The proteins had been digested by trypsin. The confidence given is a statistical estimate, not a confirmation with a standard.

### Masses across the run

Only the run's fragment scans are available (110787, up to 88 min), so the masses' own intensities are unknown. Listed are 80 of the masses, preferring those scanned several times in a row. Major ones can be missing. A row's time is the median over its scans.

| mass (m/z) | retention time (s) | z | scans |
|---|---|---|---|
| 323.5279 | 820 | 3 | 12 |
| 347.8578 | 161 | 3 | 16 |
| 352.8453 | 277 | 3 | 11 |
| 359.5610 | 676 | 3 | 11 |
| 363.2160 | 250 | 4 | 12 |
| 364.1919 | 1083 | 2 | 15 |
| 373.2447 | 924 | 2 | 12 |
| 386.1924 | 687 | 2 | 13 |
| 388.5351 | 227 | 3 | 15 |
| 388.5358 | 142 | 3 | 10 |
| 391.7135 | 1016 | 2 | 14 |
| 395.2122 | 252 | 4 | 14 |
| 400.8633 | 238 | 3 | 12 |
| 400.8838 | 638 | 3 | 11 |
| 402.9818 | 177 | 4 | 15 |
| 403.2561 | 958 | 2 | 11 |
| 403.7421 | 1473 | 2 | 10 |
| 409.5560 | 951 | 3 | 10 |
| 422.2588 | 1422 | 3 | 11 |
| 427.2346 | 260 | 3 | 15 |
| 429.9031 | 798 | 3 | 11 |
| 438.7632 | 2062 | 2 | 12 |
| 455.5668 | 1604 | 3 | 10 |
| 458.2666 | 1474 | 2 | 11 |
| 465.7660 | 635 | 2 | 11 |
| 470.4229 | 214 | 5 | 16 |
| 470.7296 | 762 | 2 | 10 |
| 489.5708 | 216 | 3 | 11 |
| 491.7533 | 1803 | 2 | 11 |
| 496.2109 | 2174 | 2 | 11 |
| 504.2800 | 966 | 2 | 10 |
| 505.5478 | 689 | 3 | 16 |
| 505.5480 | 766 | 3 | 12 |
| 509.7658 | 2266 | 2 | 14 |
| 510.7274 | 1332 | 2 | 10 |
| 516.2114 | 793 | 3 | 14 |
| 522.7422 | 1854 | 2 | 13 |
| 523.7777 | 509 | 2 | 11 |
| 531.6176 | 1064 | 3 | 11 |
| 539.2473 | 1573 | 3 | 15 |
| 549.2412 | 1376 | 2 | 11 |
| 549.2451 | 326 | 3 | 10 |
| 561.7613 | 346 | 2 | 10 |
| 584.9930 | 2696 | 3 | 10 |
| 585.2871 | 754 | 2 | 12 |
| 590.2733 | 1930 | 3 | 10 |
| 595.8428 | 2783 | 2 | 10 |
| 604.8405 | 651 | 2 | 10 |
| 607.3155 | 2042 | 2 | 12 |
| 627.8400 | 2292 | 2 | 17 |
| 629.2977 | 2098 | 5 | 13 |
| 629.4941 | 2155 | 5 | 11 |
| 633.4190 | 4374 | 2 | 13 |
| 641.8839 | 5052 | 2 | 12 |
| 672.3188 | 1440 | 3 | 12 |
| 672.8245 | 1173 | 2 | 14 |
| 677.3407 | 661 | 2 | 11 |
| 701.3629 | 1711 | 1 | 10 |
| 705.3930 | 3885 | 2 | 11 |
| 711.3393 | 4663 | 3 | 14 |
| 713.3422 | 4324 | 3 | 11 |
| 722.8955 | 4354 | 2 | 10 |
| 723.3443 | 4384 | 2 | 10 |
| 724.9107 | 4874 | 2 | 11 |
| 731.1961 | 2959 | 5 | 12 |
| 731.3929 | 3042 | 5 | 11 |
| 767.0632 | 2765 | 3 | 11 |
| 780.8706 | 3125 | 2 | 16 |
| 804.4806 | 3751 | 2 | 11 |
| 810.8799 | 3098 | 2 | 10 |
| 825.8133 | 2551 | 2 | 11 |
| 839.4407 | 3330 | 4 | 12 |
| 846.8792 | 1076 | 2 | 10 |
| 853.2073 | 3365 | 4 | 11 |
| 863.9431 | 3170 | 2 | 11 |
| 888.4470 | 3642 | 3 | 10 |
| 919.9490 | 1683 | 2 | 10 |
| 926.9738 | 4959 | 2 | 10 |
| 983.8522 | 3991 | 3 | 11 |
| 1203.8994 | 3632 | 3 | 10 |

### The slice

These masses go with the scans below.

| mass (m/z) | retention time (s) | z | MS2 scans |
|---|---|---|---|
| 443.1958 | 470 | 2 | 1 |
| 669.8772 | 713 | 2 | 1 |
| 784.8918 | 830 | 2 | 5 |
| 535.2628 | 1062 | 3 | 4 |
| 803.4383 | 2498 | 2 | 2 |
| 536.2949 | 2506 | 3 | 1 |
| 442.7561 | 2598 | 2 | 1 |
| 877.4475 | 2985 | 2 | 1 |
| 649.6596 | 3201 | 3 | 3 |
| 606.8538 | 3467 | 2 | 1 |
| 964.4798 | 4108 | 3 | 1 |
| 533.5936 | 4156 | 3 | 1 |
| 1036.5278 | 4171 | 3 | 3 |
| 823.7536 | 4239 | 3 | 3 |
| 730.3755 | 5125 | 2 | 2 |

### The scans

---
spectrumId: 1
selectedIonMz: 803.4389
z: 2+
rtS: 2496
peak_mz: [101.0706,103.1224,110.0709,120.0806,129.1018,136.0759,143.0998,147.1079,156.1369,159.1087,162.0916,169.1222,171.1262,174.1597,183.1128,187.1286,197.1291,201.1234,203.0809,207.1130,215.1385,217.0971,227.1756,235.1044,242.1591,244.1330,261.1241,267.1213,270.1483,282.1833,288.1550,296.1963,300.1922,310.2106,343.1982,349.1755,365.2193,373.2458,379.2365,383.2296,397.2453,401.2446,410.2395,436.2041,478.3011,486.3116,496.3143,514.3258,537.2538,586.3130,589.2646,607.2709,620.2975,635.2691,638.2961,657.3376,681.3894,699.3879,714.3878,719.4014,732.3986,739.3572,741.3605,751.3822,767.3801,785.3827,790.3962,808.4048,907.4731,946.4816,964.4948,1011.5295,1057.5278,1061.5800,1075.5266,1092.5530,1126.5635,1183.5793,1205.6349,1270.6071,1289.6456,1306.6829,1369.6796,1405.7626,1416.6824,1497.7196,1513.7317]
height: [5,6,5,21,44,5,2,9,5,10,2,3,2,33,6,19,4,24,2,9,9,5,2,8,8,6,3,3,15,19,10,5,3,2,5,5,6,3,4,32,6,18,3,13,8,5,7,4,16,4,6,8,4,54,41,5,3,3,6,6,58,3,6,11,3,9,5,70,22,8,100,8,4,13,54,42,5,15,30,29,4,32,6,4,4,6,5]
Interpreted peaks:
| m/z | ion |
|---|---|
| 349.1755 | y3 +DSK |
| 436.2041 | y4 +S |
| 537.2538 | y5 +T |
| 638.2961 | y6 +T |
| 751.3822 | y7 +I |
| 808.4048 | y8 +G |
| 907.4731 | y9 +V |
| 964.4948 | y10 +G |
| 1092.5530 | y11 +Q |
| 1205.6349 | y12 +L |
| 1306.6829 | y13 +T |
| 1405.7626 | y14 +V |
| 201.1234 | b2 +LS |
| 300.1922 | b3 +V |
| 401.2446 | b4 +T |
| 514.3258 | b5 +L |
| 129.1018 | y1-H2O |
| 790.3962 | y8-H2O |
| 946.4816 | y10-H2O |
| 1075.5266 | y11-NH3 |
| 1289.6456 | y13-NH3 |
| 183.1128 | b2-H2O |
| 282.1833 | b3-H2O |
| 383.2296 | b4-H2O |
| 496.3143 | b5-H2O |
| 681.3894 | b7-H2O |
| 373.2458 | a4 |
| 197.1291 | int TL-H2O |
| 215.1385 | int TL |
| 288.1550 | int SVT |
| 343.1982 | int TLQ |
| 101.0706 | immonium Q |
Best candidate: LSVTLQGVGITTSDSK
P(correct): 99%

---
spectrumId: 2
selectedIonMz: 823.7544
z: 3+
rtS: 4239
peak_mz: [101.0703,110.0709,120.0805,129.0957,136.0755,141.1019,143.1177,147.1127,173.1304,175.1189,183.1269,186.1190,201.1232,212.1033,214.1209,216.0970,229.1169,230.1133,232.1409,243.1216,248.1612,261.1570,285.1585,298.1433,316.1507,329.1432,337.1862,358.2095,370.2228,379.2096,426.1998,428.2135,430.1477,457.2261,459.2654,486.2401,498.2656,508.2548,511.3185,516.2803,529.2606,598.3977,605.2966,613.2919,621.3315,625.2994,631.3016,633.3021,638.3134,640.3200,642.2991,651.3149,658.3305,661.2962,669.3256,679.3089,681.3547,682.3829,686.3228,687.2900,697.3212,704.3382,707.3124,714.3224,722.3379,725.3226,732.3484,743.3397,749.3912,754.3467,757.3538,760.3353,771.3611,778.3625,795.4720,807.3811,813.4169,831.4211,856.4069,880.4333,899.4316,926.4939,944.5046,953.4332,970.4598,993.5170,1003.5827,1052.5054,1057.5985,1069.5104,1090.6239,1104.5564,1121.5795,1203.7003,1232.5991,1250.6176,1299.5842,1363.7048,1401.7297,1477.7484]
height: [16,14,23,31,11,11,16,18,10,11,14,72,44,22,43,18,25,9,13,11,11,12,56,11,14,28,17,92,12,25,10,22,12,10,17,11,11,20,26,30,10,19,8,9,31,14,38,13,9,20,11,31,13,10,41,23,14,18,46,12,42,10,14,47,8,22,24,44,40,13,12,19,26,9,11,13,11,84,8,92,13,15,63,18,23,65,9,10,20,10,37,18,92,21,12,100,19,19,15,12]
Interpreted peaks:
| m/z | ion |
|---|---|
| 147.1127 | y1 +K |
| 261.1570 | y2 +N |
| 358.2095 | y3 +P |
| 516.2803 | y5 +GT |
| 631.3016 | y6 +D |
| 316.1507 | y6++ |
| 831.4211 | y8 +SL |
| 944.5046 | y9 +L |
| 1057.5985 | y10 +L |
| 214.1209 | b2 +NV |
| 329.1432 | b3 +D |
| 428.2135 | b4 +V |
| 529.2606 | b5 +T |
| 771.3611 | b7 +NQ |
| 899.4316 | b8 +Q |
| 970.4598 | b9 +A |
| 1069.5104 | b10 +V |
| 1299.5842 | b12 +DD |
| 498.2656 | y5-H2O |
| 613.2919 | y6-H2O |
| 813.4169 | y8-H2O |
| 926.4939 | y9-H2O |
| 625.2994 | b6-H2O |
| 754.3467 | b7-NH3 |
| 953.4332 | b9-NH3 |
| 1052.5054 | b10-NH3 |
| 457.2261 | int DDLL |
| 101.0703 | immonium Q |
Best candidate: NVDVTNQQAVDDLLLSLDGTPNK
P(correct): 99%

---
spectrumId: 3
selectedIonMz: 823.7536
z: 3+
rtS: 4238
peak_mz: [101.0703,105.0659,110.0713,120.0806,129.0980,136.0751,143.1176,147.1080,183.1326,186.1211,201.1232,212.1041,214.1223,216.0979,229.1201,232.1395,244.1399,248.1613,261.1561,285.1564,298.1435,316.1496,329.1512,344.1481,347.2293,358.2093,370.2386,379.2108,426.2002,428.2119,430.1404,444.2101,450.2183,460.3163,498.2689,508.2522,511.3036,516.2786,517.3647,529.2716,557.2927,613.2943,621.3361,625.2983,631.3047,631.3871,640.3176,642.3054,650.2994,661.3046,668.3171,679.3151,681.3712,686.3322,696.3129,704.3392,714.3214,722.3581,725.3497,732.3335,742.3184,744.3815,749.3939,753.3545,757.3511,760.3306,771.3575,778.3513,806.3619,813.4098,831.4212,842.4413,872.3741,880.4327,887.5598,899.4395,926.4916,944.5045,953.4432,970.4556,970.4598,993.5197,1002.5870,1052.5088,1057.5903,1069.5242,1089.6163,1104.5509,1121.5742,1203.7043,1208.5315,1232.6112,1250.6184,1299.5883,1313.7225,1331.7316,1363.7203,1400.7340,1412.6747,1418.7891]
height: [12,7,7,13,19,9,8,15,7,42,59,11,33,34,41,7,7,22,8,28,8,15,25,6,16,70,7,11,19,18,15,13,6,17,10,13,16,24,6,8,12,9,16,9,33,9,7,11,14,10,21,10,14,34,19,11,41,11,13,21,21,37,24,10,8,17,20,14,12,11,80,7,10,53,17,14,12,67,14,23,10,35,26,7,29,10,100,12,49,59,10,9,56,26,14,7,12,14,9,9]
The same precursor as scan 2 and at about the same time. The peaks in common include scan 2's y2, y3, y5, y6, y6++, y8, y9 and y10.
Interpreted peaks:
| m/z | ion |
|---|---|
| 261.1561 | y2 +NK |
| 358.2093 | y3 +P |
| 516.2786 | y5 +GT |
| 631.3047 | y6 +D |
| 316.1496 | y6++ |
| 744.3815 | y7 +L |
| 831.4212 | y8 +S |
| 944.5045 | y9 +L |
| 1057.5903 | y10 +L |
| 1400.7340 | y13 +DDL |
| 214.1223 | b2 +NV |
| 329.1512 | b3 +D |
| 428.2119 | b4 +V |
| 529.2716 | b5 +T |
| 771.3575 | b7 +NQ |
| 899.4395 | b8 +Q |
| 970.4598 | b9 +A |
| 1069.5242 | b10 +V |
| 1299.5883 | b12 +DD |
| 1412.6747 | b13 +L |
| 498.2689 | y5-H2O |
| 613.2943 | y6-H2O |
| 813.4098 | y8-H2O |
| 926.4916 | y9-H2O |
| 625.2983 | b6-H2O |
| 753.3545 | b7-H2O |
| 953.4432 | b9-NH3 |
| 1052.5088 | b10-NH3 |
| 186.1211 | a2 |
| 344.1481 | int DDL |
| 101.0703 | immonium Q |
Best candidate: NVDVTNQQAVDDLLLSLDGTPNK
P(correct): 99%

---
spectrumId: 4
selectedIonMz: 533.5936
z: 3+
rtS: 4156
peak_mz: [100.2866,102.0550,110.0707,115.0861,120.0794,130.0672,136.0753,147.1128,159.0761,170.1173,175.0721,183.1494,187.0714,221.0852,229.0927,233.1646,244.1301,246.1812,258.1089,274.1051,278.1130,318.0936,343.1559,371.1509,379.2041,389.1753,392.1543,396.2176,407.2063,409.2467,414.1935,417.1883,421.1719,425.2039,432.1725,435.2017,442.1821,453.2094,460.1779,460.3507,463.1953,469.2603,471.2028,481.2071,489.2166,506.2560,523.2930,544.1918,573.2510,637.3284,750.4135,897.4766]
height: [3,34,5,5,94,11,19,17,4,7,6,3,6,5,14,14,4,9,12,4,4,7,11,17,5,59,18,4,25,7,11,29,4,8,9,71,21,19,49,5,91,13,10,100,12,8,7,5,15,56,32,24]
Interpreted peaks:
| m/z | ion |
|---|---|
| 147.1128 | y1 +K |
| 246.1812 | y2 +V |
| 409.2467 | y3 +Y |
| 523.2930 | y4 +N |
| 637.3284 | y5 +N |
| 750.4135 | y6 +I |
| 897.4766 | y7 +F |
| 318.0936 | b3 +DSD |
| 573.2510 | b6 +AAI |
| 506.2560 | y4-NH3 |
| 175.0721 | a2 |
| 258.1089 | int DAA |
| 274.1051 | int SDA |
| 392.1543 | int NNY |
| 102.0550 | immonium E |
| 120.0794 | immonium F |
| 136.0753 | immonium Y |
Best candidate: DSDAAIEFINNYVK
P(correct): 99%

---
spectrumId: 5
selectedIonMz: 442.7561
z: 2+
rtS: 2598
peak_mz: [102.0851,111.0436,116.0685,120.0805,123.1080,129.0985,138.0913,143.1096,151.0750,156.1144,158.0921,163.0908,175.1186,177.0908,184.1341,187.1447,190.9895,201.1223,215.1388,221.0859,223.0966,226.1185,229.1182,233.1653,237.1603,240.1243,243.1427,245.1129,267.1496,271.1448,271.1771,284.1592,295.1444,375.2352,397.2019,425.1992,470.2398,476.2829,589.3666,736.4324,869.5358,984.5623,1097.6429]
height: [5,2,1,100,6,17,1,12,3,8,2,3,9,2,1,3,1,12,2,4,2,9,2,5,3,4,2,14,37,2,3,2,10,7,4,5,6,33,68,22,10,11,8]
Interpreted peaks:
| m/z | ion |
|---|---|
| 175.1186 | y1 +R |
| 375.2352 | y3 +SL |
| 476.2829 | y4 +T |
| 589.3666 | y5 +I |
| 736.4324 | y6 +F |
| 295.1444 | b2 +FF |
| 158.0921 | y1-NH3 |
| 271.1771 | y2-NH3 |
| 267.1496 | a2 |
| 187.1447 | int IT-CO |
| 201.1223 | int SL |
| 215.1388 | int IT |
| 120.0805 | immonium F |
Best candidate: FFITSLR with an M+1 precursor
P(correct): 45%
Could also be: FFITSIR with an M+1 precursor, 45%

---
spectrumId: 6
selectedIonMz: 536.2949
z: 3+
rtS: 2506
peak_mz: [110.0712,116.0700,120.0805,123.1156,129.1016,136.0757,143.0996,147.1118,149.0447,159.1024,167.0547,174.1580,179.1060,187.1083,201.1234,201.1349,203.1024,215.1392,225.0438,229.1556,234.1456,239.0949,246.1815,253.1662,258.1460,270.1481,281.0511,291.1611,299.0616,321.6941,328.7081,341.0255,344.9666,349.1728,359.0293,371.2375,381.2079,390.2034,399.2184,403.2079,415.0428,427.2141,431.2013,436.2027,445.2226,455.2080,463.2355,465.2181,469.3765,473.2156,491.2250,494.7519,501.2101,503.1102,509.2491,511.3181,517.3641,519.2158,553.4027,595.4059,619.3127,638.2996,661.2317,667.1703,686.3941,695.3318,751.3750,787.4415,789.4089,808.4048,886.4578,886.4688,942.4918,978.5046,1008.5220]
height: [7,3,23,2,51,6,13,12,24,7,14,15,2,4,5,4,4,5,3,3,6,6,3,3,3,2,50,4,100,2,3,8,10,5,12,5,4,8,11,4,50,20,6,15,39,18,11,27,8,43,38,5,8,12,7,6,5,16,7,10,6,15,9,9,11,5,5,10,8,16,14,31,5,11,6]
Interpreted peaks:
| m/z | ion |
|---|---|
| 147.1118 | y1 +K |
| 234.1456 | y2 +S |
| 349.1728 | y3 +D |
| 436.2027 | y4 +S |
| 638.2996 | y6 +TT |
| 751.3750 | y7 +I |
| 808.4048 | y8 +G |
| 201.1234 | b2 +LS |
| 129.1016 | y1-H2O |
Best candidate: LSVTLQGVGITTSDSK with an M+1 precursor
P(correct): 90%

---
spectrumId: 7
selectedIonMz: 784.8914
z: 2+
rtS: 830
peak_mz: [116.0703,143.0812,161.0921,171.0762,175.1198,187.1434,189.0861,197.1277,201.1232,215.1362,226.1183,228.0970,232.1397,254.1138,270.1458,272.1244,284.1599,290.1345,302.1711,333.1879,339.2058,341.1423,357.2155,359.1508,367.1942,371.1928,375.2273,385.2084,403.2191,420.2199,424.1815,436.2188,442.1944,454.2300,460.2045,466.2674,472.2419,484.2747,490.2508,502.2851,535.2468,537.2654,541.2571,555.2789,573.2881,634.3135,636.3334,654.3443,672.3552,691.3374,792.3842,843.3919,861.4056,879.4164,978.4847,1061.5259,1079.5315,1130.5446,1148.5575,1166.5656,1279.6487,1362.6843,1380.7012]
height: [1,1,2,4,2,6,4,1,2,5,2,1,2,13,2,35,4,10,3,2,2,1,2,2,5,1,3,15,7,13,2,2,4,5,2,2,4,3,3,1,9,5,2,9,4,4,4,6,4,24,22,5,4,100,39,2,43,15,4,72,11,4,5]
Interpreted peaks:
| m/z | ion |
|---|---|
| 175.1198 | y1 +R |
| 232.1397 | y2 +G |
| 333.1879 | y3 +T |
| 420.2199 | y4 +S |
| 535.2468 | y5 +D |
| 634.3135 | y6 +V |
| 691.3374 | y7 +G |
| 792.3842 | y8 +T |
| 879.4164 | y9 +S |
| 978.4847 | y10 +V |
| 1079.5315 | y11 +T |
| 1166.5656 | y12 +S |
| 1279.6487 | y13 +L |
| 1380.7012 | y14 +T |
| 189.0861 | b2 +ST |
| 290.1345 | b3 +T |
| 403.2191 | b4 +L |
| 490.2508 | b5 +S |
| 861.4056 | y9-H2O |
| 1061.5259 | y11-H2O |
| 1148.5575 | y12-H2O |
| 1362.6843 | y14-H2O |
| 171.0762 | b2-H2O |
| 272.1244 | b3-H2O |
| 385.2084 | b4-H2O |
| 472.2419 | b5-H2O |
| 573.2881 | b6-H2O |
| 672.3552 | b7-H2O |
| 161.0921 | a2 |
| 201.1232 | int LS |
| 284.1599 | int TLS-H2O |
| 302.1711 | int TLS |
Best candidate: STTLSTVSTGVDSTGR
P(correct): 90%

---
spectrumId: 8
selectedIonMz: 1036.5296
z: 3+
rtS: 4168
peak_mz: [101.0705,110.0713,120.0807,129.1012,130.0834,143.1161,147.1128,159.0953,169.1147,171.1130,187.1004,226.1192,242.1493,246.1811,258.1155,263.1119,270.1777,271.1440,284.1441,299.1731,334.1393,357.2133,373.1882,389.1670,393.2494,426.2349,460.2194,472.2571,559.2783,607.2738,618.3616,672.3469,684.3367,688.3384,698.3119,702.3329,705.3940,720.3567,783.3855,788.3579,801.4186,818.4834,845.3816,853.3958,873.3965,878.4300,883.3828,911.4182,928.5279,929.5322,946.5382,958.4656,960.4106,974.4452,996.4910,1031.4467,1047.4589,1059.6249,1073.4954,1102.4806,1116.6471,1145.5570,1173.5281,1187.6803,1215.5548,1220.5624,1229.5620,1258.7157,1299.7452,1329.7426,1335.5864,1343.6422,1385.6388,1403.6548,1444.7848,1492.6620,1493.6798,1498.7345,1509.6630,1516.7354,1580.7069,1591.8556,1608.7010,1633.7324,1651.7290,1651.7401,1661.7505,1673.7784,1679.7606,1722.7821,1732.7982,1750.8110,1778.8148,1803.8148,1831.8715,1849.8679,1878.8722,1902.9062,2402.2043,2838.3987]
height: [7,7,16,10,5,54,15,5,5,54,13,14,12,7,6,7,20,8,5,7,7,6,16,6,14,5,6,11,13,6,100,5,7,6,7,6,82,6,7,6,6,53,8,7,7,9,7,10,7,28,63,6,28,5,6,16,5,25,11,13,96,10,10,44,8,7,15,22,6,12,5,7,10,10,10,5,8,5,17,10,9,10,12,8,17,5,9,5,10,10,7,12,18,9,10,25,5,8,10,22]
Interpreted peaks:
| m/z | ion |
|---|---|
| 147.1128 | y1 +K |
| 246.1811 | y2 +V |
| 393.2494 | y3 +F |
| 618.3616 | y5 +PQ |
| 705.3940 | y6 +S |
| 818.4834 | y7 +L |
| 946.5382 | y8 +Q |
| 1059.6249 | y9 +I |
| 1116.6471 | y10 +G |
| 1187.6803 | y11 +A |
| 1258.7157 | y12 +A |
| 1329.7426 | y13 +A |
| 1444.7848 | y14 +D |
| 1591.8556 | y15 +F |
| 2402.2043 | y23 |
| 2838.3987 | y27 |
| 171.1130 | b2 +AV |
| 270.1777 | b3 +V |
| 357.2133 | b4 +S |
| 559.2783 | b6 +SD |
| 1229.5620 | b12 |
| 1403.6548 | b14 +SS |
| 702.3329 | b14++ |
| 1516.7354 | b15 +I |
| 1778.8148 | b17 +FD |
| 1849.8679 | b18 +A |
| 1145.5570 | b23++ |
| 129.1012 | y1-H2O |
| 928.5279 | y8-H2O |
| 426.2349 | b5-H2O |
| 688.3384 | b7-H2O |
| 801.4186 | b8-H2O |
| 1385.6388 | b14-H2O |
| 1498.7345 | b15-H2O |
| 1831.8715 | b18-H2O |
| 1902.9062 | b19-H2O |
| 143.1161 | a2 |
| 226.1192 | int PQ |
| 242.1493 | int IQ |
| 299.1731 | int GIQ |
| 334.1393 | int FDA |
| 373.1882 | int PQF |
| 389.1670 | int VSSD |
| 460.2194 | int SPQF |
| 472.2571 | int PQFV |
| 101.0705 | immonium Q |
| 110.0713 | immonium H |
| 120.0807 | immonium F |
Best candidate: AVVSSDFLGDTHSSIFDAAAGIQLSPQFVK
P(correct): 99%

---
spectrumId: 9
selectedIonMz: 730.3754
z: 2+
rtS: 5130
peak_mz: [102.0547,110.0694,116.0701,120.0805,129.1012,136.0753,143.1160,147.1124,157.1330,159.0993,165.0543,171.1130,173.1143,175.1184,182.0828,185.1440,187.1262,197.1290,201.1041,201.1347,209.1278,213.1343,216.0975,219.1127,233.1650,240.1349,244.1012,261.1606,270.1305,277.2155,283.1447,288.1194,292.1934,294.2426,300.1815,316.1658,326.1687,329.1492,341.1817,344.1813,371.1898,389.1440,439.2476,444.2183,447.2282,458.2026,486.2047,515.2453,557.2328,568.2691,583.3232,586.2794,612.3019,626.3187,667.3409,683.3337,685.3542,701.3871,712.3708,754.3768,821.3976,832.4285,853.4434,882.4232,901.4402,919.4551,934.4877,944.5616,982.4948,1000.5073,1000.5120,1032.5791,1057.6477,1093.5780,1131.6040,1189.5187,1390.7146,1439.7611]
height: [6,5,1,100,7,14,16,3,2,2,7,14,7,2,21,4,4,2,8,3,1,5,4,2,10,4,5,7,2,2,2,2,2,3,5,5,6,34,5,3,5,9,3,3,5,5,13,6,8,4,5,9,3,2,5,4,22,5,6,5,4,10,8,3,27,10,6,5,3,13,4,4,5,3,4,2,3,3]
Interpreted peaks: none made
Best candidate: none found

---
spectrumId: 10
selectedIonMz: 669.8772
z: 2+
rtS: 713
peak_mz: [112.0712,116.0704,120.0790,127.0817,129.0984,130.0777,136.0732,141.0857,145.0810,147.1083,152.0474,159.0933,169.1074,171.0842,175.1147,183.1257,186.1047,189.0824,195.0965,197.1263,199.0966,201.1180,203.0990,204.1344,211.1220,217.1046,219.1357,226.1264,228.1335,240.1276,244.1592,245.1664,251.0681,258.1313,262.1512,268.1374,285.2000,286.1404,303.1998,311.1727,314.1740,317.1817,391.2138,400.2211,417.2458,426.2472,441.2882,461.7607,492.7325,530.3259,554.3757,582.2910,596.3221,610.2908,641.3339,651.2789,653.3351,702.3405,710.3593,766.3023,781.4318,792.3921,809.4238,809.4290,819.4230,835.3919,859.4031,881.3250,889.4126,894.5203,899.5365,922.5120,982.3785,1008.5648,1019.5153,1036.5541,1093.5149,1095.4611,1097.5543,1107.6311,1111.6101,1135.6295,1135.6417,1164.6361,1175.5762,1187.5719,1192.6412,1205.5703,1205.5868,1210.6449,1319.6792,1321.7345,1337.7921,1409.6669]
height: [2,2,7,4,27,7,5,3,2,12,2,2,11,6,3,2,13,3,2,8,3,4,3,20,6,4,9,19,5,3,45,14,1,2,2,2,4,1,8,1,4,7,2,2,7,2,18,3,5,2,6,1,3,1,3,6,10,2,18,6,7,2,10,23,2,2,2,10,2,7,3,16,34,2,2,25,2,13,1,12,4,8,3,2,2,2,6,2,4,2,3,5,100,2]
Interpreted peaks:
| m/z | ion |
|---|---|
| 204.1344 | y2 +GK |
| 303.1998 | y3 +V |
| 417.2458 | y4 +N |
| 530.3259 | y5 +I |
| 899.5365 | y9 |
| 1111.6101 | y11 +PD |
| 596.3221 | b6 |
| 710.3593 | b7 +N |
| 809.4290 | b8 +V |
| 922.5120 | b9 +I |
| 461.7607 | b9++ |
| 1036.5541 | b10 +N |
| 1135.6295 | b11 +V |
| 1192.6412 | b12 +G |
| 400.2211 | y4-NH3 |
| 211.1220 | b2-NH3 |
| 792.3921 | b8-NH3 |
| 1019.5153 | b10-NH3 |
| 781.4318 | a8 |
| 894.5203 | a9 |
| 1008.5648 | a10 |
| 1107.6311 | a11 |
| 582.2910 | int PDGVNV |
Best candidate: ARPDGVNVINVGK
P(correct): 99%

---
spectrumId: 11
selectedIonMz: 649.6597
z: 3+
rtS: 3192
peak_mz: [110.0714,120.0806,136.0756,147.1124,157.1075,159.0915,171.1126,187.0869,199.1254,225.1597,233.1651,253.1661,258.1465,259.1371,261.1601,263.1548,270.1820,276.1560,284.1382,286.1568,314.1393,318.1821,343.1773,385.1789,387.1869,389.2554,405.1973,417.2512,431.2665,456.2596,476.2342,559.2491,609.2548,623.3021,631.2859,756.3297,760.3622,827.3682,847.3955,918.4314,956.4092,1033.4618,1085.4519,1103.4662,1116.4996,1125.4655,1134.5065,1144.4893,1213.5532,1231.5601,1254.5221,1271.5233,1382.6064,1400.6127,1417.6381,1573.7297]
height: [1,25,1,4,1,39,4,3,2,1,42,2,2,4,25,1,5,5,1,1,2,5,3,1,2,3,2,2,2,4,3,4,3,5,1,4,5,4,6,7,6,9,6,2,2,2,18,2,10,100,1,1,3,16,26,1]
Interpreted peaks:
| m/z | ion |
|---|---|
| 147.1124 | y1 +K |
| 276.1560 | y2 +E |
| 405.1973 | y3 +E |
| 476.2342 | y4 +A |
| 623.3021 | y5 +F |
| 760.3622 | y6 +H |
| 847.3955 | y7 +S |
| 918.4314 | y8 +A |
| 1033.4618 | y9 +D |
| 1134.5065 | y10 +T |
| 1231.5601 | y11 +P |
| 1417.6381 | y12 +W |
| 1573.7297 | y14 +GV |
| 261.1601 | b2 +IF |
| 431.2665 | b4 +LG |
| 258.1465 | y2-H2O |
| 387.1869 | y3-H2O |
| 1116.4996 | y10-H2O |
| 559.2491 | y10-NH3++ |
| 1213.5532 | y11-H2O |
| 1400.6127 | y12-NH3 |
| 233.1651 | a2 |
| 171.1126 | int LG |
| 270.1820 | int LGV |
| 284.1382 | int WP |
| 286.1568 | int VW |
| 318.1821 | int FLG |
| 343.1773 | int GVW |
| 417.2512 | int FLGV |
| 456.2596 | int LGVW |
| 110.0714 | immonium H |
| 120.0806 | immonium F |
| 159.0915 | immonium W |
Best candidate: IFLGVWPTDASHFAEEK
P(correct): 99%

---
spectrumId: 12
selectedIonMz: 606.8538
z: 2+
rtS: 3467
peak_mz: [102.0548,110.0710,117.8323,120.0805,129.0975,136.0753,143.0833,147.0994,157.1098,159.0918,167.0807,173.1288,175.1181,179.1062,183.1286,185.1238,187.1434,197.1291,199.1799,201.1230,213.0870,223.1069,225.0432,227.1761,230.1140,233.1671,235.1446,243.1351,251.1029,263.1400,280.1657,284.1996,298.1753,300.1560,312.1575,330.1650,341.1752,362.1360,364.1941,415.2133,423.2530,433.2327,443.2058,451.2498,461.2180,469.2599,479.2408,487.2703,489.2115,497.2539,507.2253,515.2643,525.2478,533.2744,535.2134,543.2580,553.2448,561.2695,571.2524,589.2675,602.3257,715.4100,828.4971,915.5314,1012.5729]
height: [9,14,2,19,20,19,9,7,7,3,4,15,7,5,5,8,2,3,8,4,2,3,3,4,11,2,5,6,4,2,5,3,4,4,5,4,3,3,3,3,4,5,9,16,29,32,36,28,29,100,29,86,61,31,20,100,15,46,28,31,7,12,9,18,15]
Interpreted peaks:
| m/z | ion |
|---|---|
| 175.1181 | y1 +R |
| 602.3257 | y5 |
| 715.4100 | y6 +L |
| 828.4971 | y7 +L |
| 915.5314 | y8 +S |
| 1012.5729 | y9 +P |
| 201.1230 | b2 +SL |
| 298.1753 | b3 +P |
| 157.1098 | y1-H2O |
| 280.1657 | b3-H2O |
| 173.1288 | a2 |
| 102.0548 | immonium E |
Best candidate: SLPSLLQELGR
P(correct): 90%

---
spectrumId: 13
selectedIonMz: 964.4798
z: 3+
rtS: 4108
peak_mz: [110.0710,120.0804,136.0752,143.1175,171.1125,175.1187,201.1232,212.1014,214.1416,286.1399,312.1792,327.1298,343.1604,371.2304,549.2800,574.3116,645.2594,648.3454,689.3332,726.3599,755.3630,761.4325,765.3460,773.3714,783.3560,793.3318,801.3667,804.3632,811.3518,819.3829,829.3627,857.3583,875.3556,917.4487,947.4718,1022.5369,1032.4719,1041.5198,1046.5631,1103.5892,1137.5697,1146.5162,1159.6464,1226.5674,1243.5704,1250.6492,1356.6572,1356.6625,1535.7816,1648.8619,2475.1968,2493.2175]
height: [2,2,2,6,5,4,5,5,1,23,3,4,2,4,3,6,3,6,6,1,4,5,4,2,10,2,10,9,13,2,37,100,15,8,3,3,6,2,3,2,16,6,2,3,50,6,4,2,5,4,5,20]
Interpreted peaks:
| m/z | ion |
|---|---|
| 175.1187 | y1 +R |
| 312.1792 | y2 +H |
| 574.3116 | y4 +YV |
| 689.3332 | y5 +D |
| 804.3632 | y6 +D |
| 917.4487 | y7 +I |
| 1032.4719 | y8 +D |
| 1146.5162 | y9 +N |
| 1243.5704 | y10 +P |
| 1356.6572 | y11 +L |
| 2493.2175 | y21 |
| 171.1125 | b2 +GL |
| 286.1399 | b3 +D |
| 1046.5631 | b10 |
| 1159.6464 | b11 +I |
| 1535.7816 | b14 +NFD |
| 1648.8619 | b15 +L |
| 801.3667 | y13-NH3++ |
| 2475.1968 | y21-H2O |
| 143.1175 | a2 |
| 201.1232 | int VT |
| 212.1014 | int PN |
| 327.1298 | int PND |
| 343.1604 | int NDI |
| 549.2800 | int PNVTH |
| 648.3454 | int PNVTHV |
| 110.0710 | immonium H |
| 120.0804 | immonium F |
| 136.0752 | immonium Y |
Best candidate: GLDIPNVTHVINFDLPNDIDDYVHR
P(correct): 99%

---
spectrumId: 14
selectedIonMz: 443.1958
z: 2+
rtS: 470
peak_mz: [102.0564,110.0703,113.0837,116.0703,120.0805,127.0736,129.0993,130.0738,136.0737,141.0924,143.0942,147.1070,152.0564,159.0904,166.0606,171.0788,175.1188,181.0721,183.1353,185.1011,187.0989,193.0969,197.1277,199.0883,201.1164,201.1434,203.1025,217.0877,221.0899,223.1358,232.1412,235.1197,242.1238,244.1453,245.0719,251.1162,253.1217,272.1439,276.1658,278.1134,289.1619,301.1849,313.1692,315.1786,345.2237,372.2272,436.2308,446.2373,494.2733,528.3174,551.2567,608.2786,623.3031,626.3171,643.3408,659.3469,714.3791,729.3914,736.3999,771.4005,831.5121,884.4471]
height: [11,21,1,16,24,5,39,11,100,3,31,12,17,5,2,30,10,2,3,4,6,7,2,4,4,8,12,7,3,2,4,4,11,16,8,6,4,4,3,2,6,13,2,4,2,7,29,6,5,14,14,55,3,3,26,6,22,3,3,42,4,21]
Interpreted peaks:
| m/z | ion |
|---|---|
| 175.1188 | y1 +R |
| 232.1412 | y2 +G |
| 289.1619 | y3 +G |
| 436.2308 | y4 +F |
| 551.2567 | y5 +D |
| 608.2786 | y6 +G |
| 278.1134 | b3 +GGY |
| 120.0805 | immonium F |
| 136.0737 | immonium Y |
Best candidate: GGYGDFGGR
P(correct): 99%

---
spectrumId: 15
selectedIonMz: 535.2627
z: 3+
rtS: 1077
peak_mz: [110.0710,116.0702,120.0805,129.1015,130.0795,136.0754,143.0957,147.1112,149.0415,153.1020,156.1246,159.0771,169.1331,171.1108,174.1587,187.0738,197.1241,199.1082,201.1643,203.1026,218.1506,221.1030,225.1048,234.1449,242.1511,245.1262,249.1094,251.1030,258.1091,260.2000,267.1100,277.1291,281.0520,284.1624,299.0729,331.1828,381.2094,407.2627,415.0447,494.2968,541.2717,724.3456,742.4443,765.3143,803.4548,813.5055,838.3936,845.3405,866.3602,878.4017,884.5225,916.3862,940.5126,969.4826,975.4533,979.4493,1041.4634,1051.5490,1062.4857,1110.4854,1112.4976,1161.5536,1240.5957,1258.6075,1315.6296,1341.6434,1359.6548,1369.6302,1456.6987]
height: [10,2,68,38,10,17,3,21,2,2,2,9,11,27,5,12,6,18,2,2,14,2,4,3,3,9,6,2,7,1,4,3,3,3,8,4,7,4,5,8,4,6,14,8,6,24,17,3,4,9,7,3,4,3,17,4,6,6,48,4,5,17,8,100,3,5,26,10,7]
Interpreted peaks:
| m/z | ion |
|---|---|
| 147.1112 | y1 +K |
| 218.1506 | y2 +A |
| 381.2094 | y3 +Y |
| 494.2968 | y4 +L |
| 724.3456 | y6 +DD |
| 838.3936 | y7 +N |
| 975.4533 | y8 +H |
| 1062.4857 | y9 +S |
| 1161.5536 | y10 +V |
| 1258.6075 | y11 +P |
| 1359.6548 | y12 +T |
| 1456.6987 | y13 +P |
| 245.1262 | b2 +FP |
| 1110.4854 | b10 |
| 129.1015 | y1-H2O |
| 1240.5957 | y11-H2O |
| 1341.6434 | y12-H2O |
| 171.1108 | int PT-CO |
| 199.1082 | int PT |
| 284.1624 | int PVS |
| 110.0710 | immonium H |
| 120.0805 | immonium F |
| 136.0754 | immonium Y |
Best candidate: FPTPVSHNDDLYAK
P(correct): 99%

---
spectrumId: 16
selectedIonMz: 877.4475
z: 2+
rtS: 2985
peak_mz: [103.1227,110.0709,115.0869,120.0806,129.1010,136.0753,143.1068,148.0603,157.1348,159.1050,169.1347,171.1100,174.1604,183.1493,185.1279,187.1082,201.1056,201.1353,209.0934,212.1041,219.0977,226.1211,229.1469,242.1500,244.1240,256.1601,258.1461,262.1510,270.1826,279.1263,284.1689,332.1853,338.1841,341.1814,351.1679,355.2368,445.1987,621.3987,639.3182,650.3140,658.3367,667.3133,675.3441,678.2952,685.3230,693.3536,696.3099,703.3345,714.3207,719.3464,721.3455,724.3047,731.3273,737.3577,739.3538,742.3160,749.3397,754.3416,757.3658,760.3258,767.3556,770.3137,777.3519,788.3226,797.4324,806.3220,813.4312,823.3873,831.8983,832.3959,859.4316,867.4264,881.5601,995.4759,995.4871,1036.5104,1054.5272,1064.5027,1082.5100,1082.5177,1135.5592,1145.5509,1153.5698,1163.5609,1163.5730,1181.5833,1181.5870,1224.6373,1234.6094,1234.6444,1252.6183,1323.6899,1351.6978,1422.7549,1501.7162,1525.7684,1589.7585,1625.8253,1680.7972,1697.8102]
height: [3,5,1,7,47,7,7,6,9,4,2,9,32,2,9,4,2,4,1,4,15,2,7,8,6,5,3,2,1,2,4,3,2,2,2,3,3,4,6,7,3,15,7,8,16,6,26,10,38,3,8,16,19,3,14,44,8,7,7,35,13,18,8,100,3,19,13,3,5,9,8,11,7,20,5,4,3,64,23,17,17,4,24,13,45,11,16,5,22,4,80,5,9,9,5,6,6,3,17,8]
Interpreted peaks:
| m/z | ion |
|---|---|
| 148.0603 | y1 +E |
| 219.0977 | y2 +A |
| 332.1853 | y3 +I |
| 187.1082 | b2 +VS |
| 639.3182 | b6 |
| 754.3416 | b7 +D |
| 867.4264 | b8 +L |
| 995.4759 | b9 +Q |
| 1082.5100 | b10 +S |
| 1181.5833 | b11 +V |
| 1252.6183 | b12 +A |
| 1351.6978 | b13 +V |
| 675.3441 | y13-H2O++ |
| 719.3464 | y14-NH3++ |
| 1064.5027 | b10-H2O |
| 1163.5730 | b11-H2O |
| 1234.6094 | b12-H2O |
| 1323.6899 | a13 |
| 242.1500 | int AVA |
| 258.1461 | int SVA |
| 270.1826 | int VAV |
| 338.1841 | int ISH |
| 355.2368 | int AVAI |
| 110.0709 | immonium H |
Best candidate: VSISHDDLQSVAVAIAE
P(correct): 90%

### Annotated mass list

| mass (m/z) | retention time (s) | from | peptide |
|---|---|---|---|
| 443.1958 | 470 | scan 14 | GGYGDFGGR |
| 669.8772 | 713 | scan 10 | ARPDGVNVINVGK |
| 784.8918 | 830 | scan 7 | STTLSTVSTGVDSTGR |
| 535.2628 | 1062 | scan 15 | FPTPVSHNDDLYAK |
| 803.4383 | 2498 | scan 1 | LSVTLQGVGITTSDSK |
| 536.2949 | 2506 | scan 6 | LSVTLQGVGITTSDSK with an M+1 precursor |
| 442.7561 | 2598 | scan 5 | FFITSLR with an M+1 precursor (I or L uncertain) |
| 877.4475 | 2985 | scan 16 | VSISHDDLQSVAVAIAE |
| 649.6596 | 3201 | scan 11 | IFLGVWPTDASHFAEEK |
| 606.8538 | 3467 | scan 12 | SLPSLLQELGR |
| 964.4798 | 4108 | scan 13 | GLDIPNVTHVINFDLPNDIDDYVHR |
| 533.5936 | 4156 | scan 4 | DSDAAIEFINNYVK |
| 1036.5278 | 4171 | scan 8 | AVVSSDFLGDTHSSIFDAAAGIQLSPQFVK |
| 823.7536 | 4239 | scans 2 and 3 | NVDVTNQQAVDDLLLSLDGTPNK |
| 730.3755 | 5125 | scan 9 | not assigned |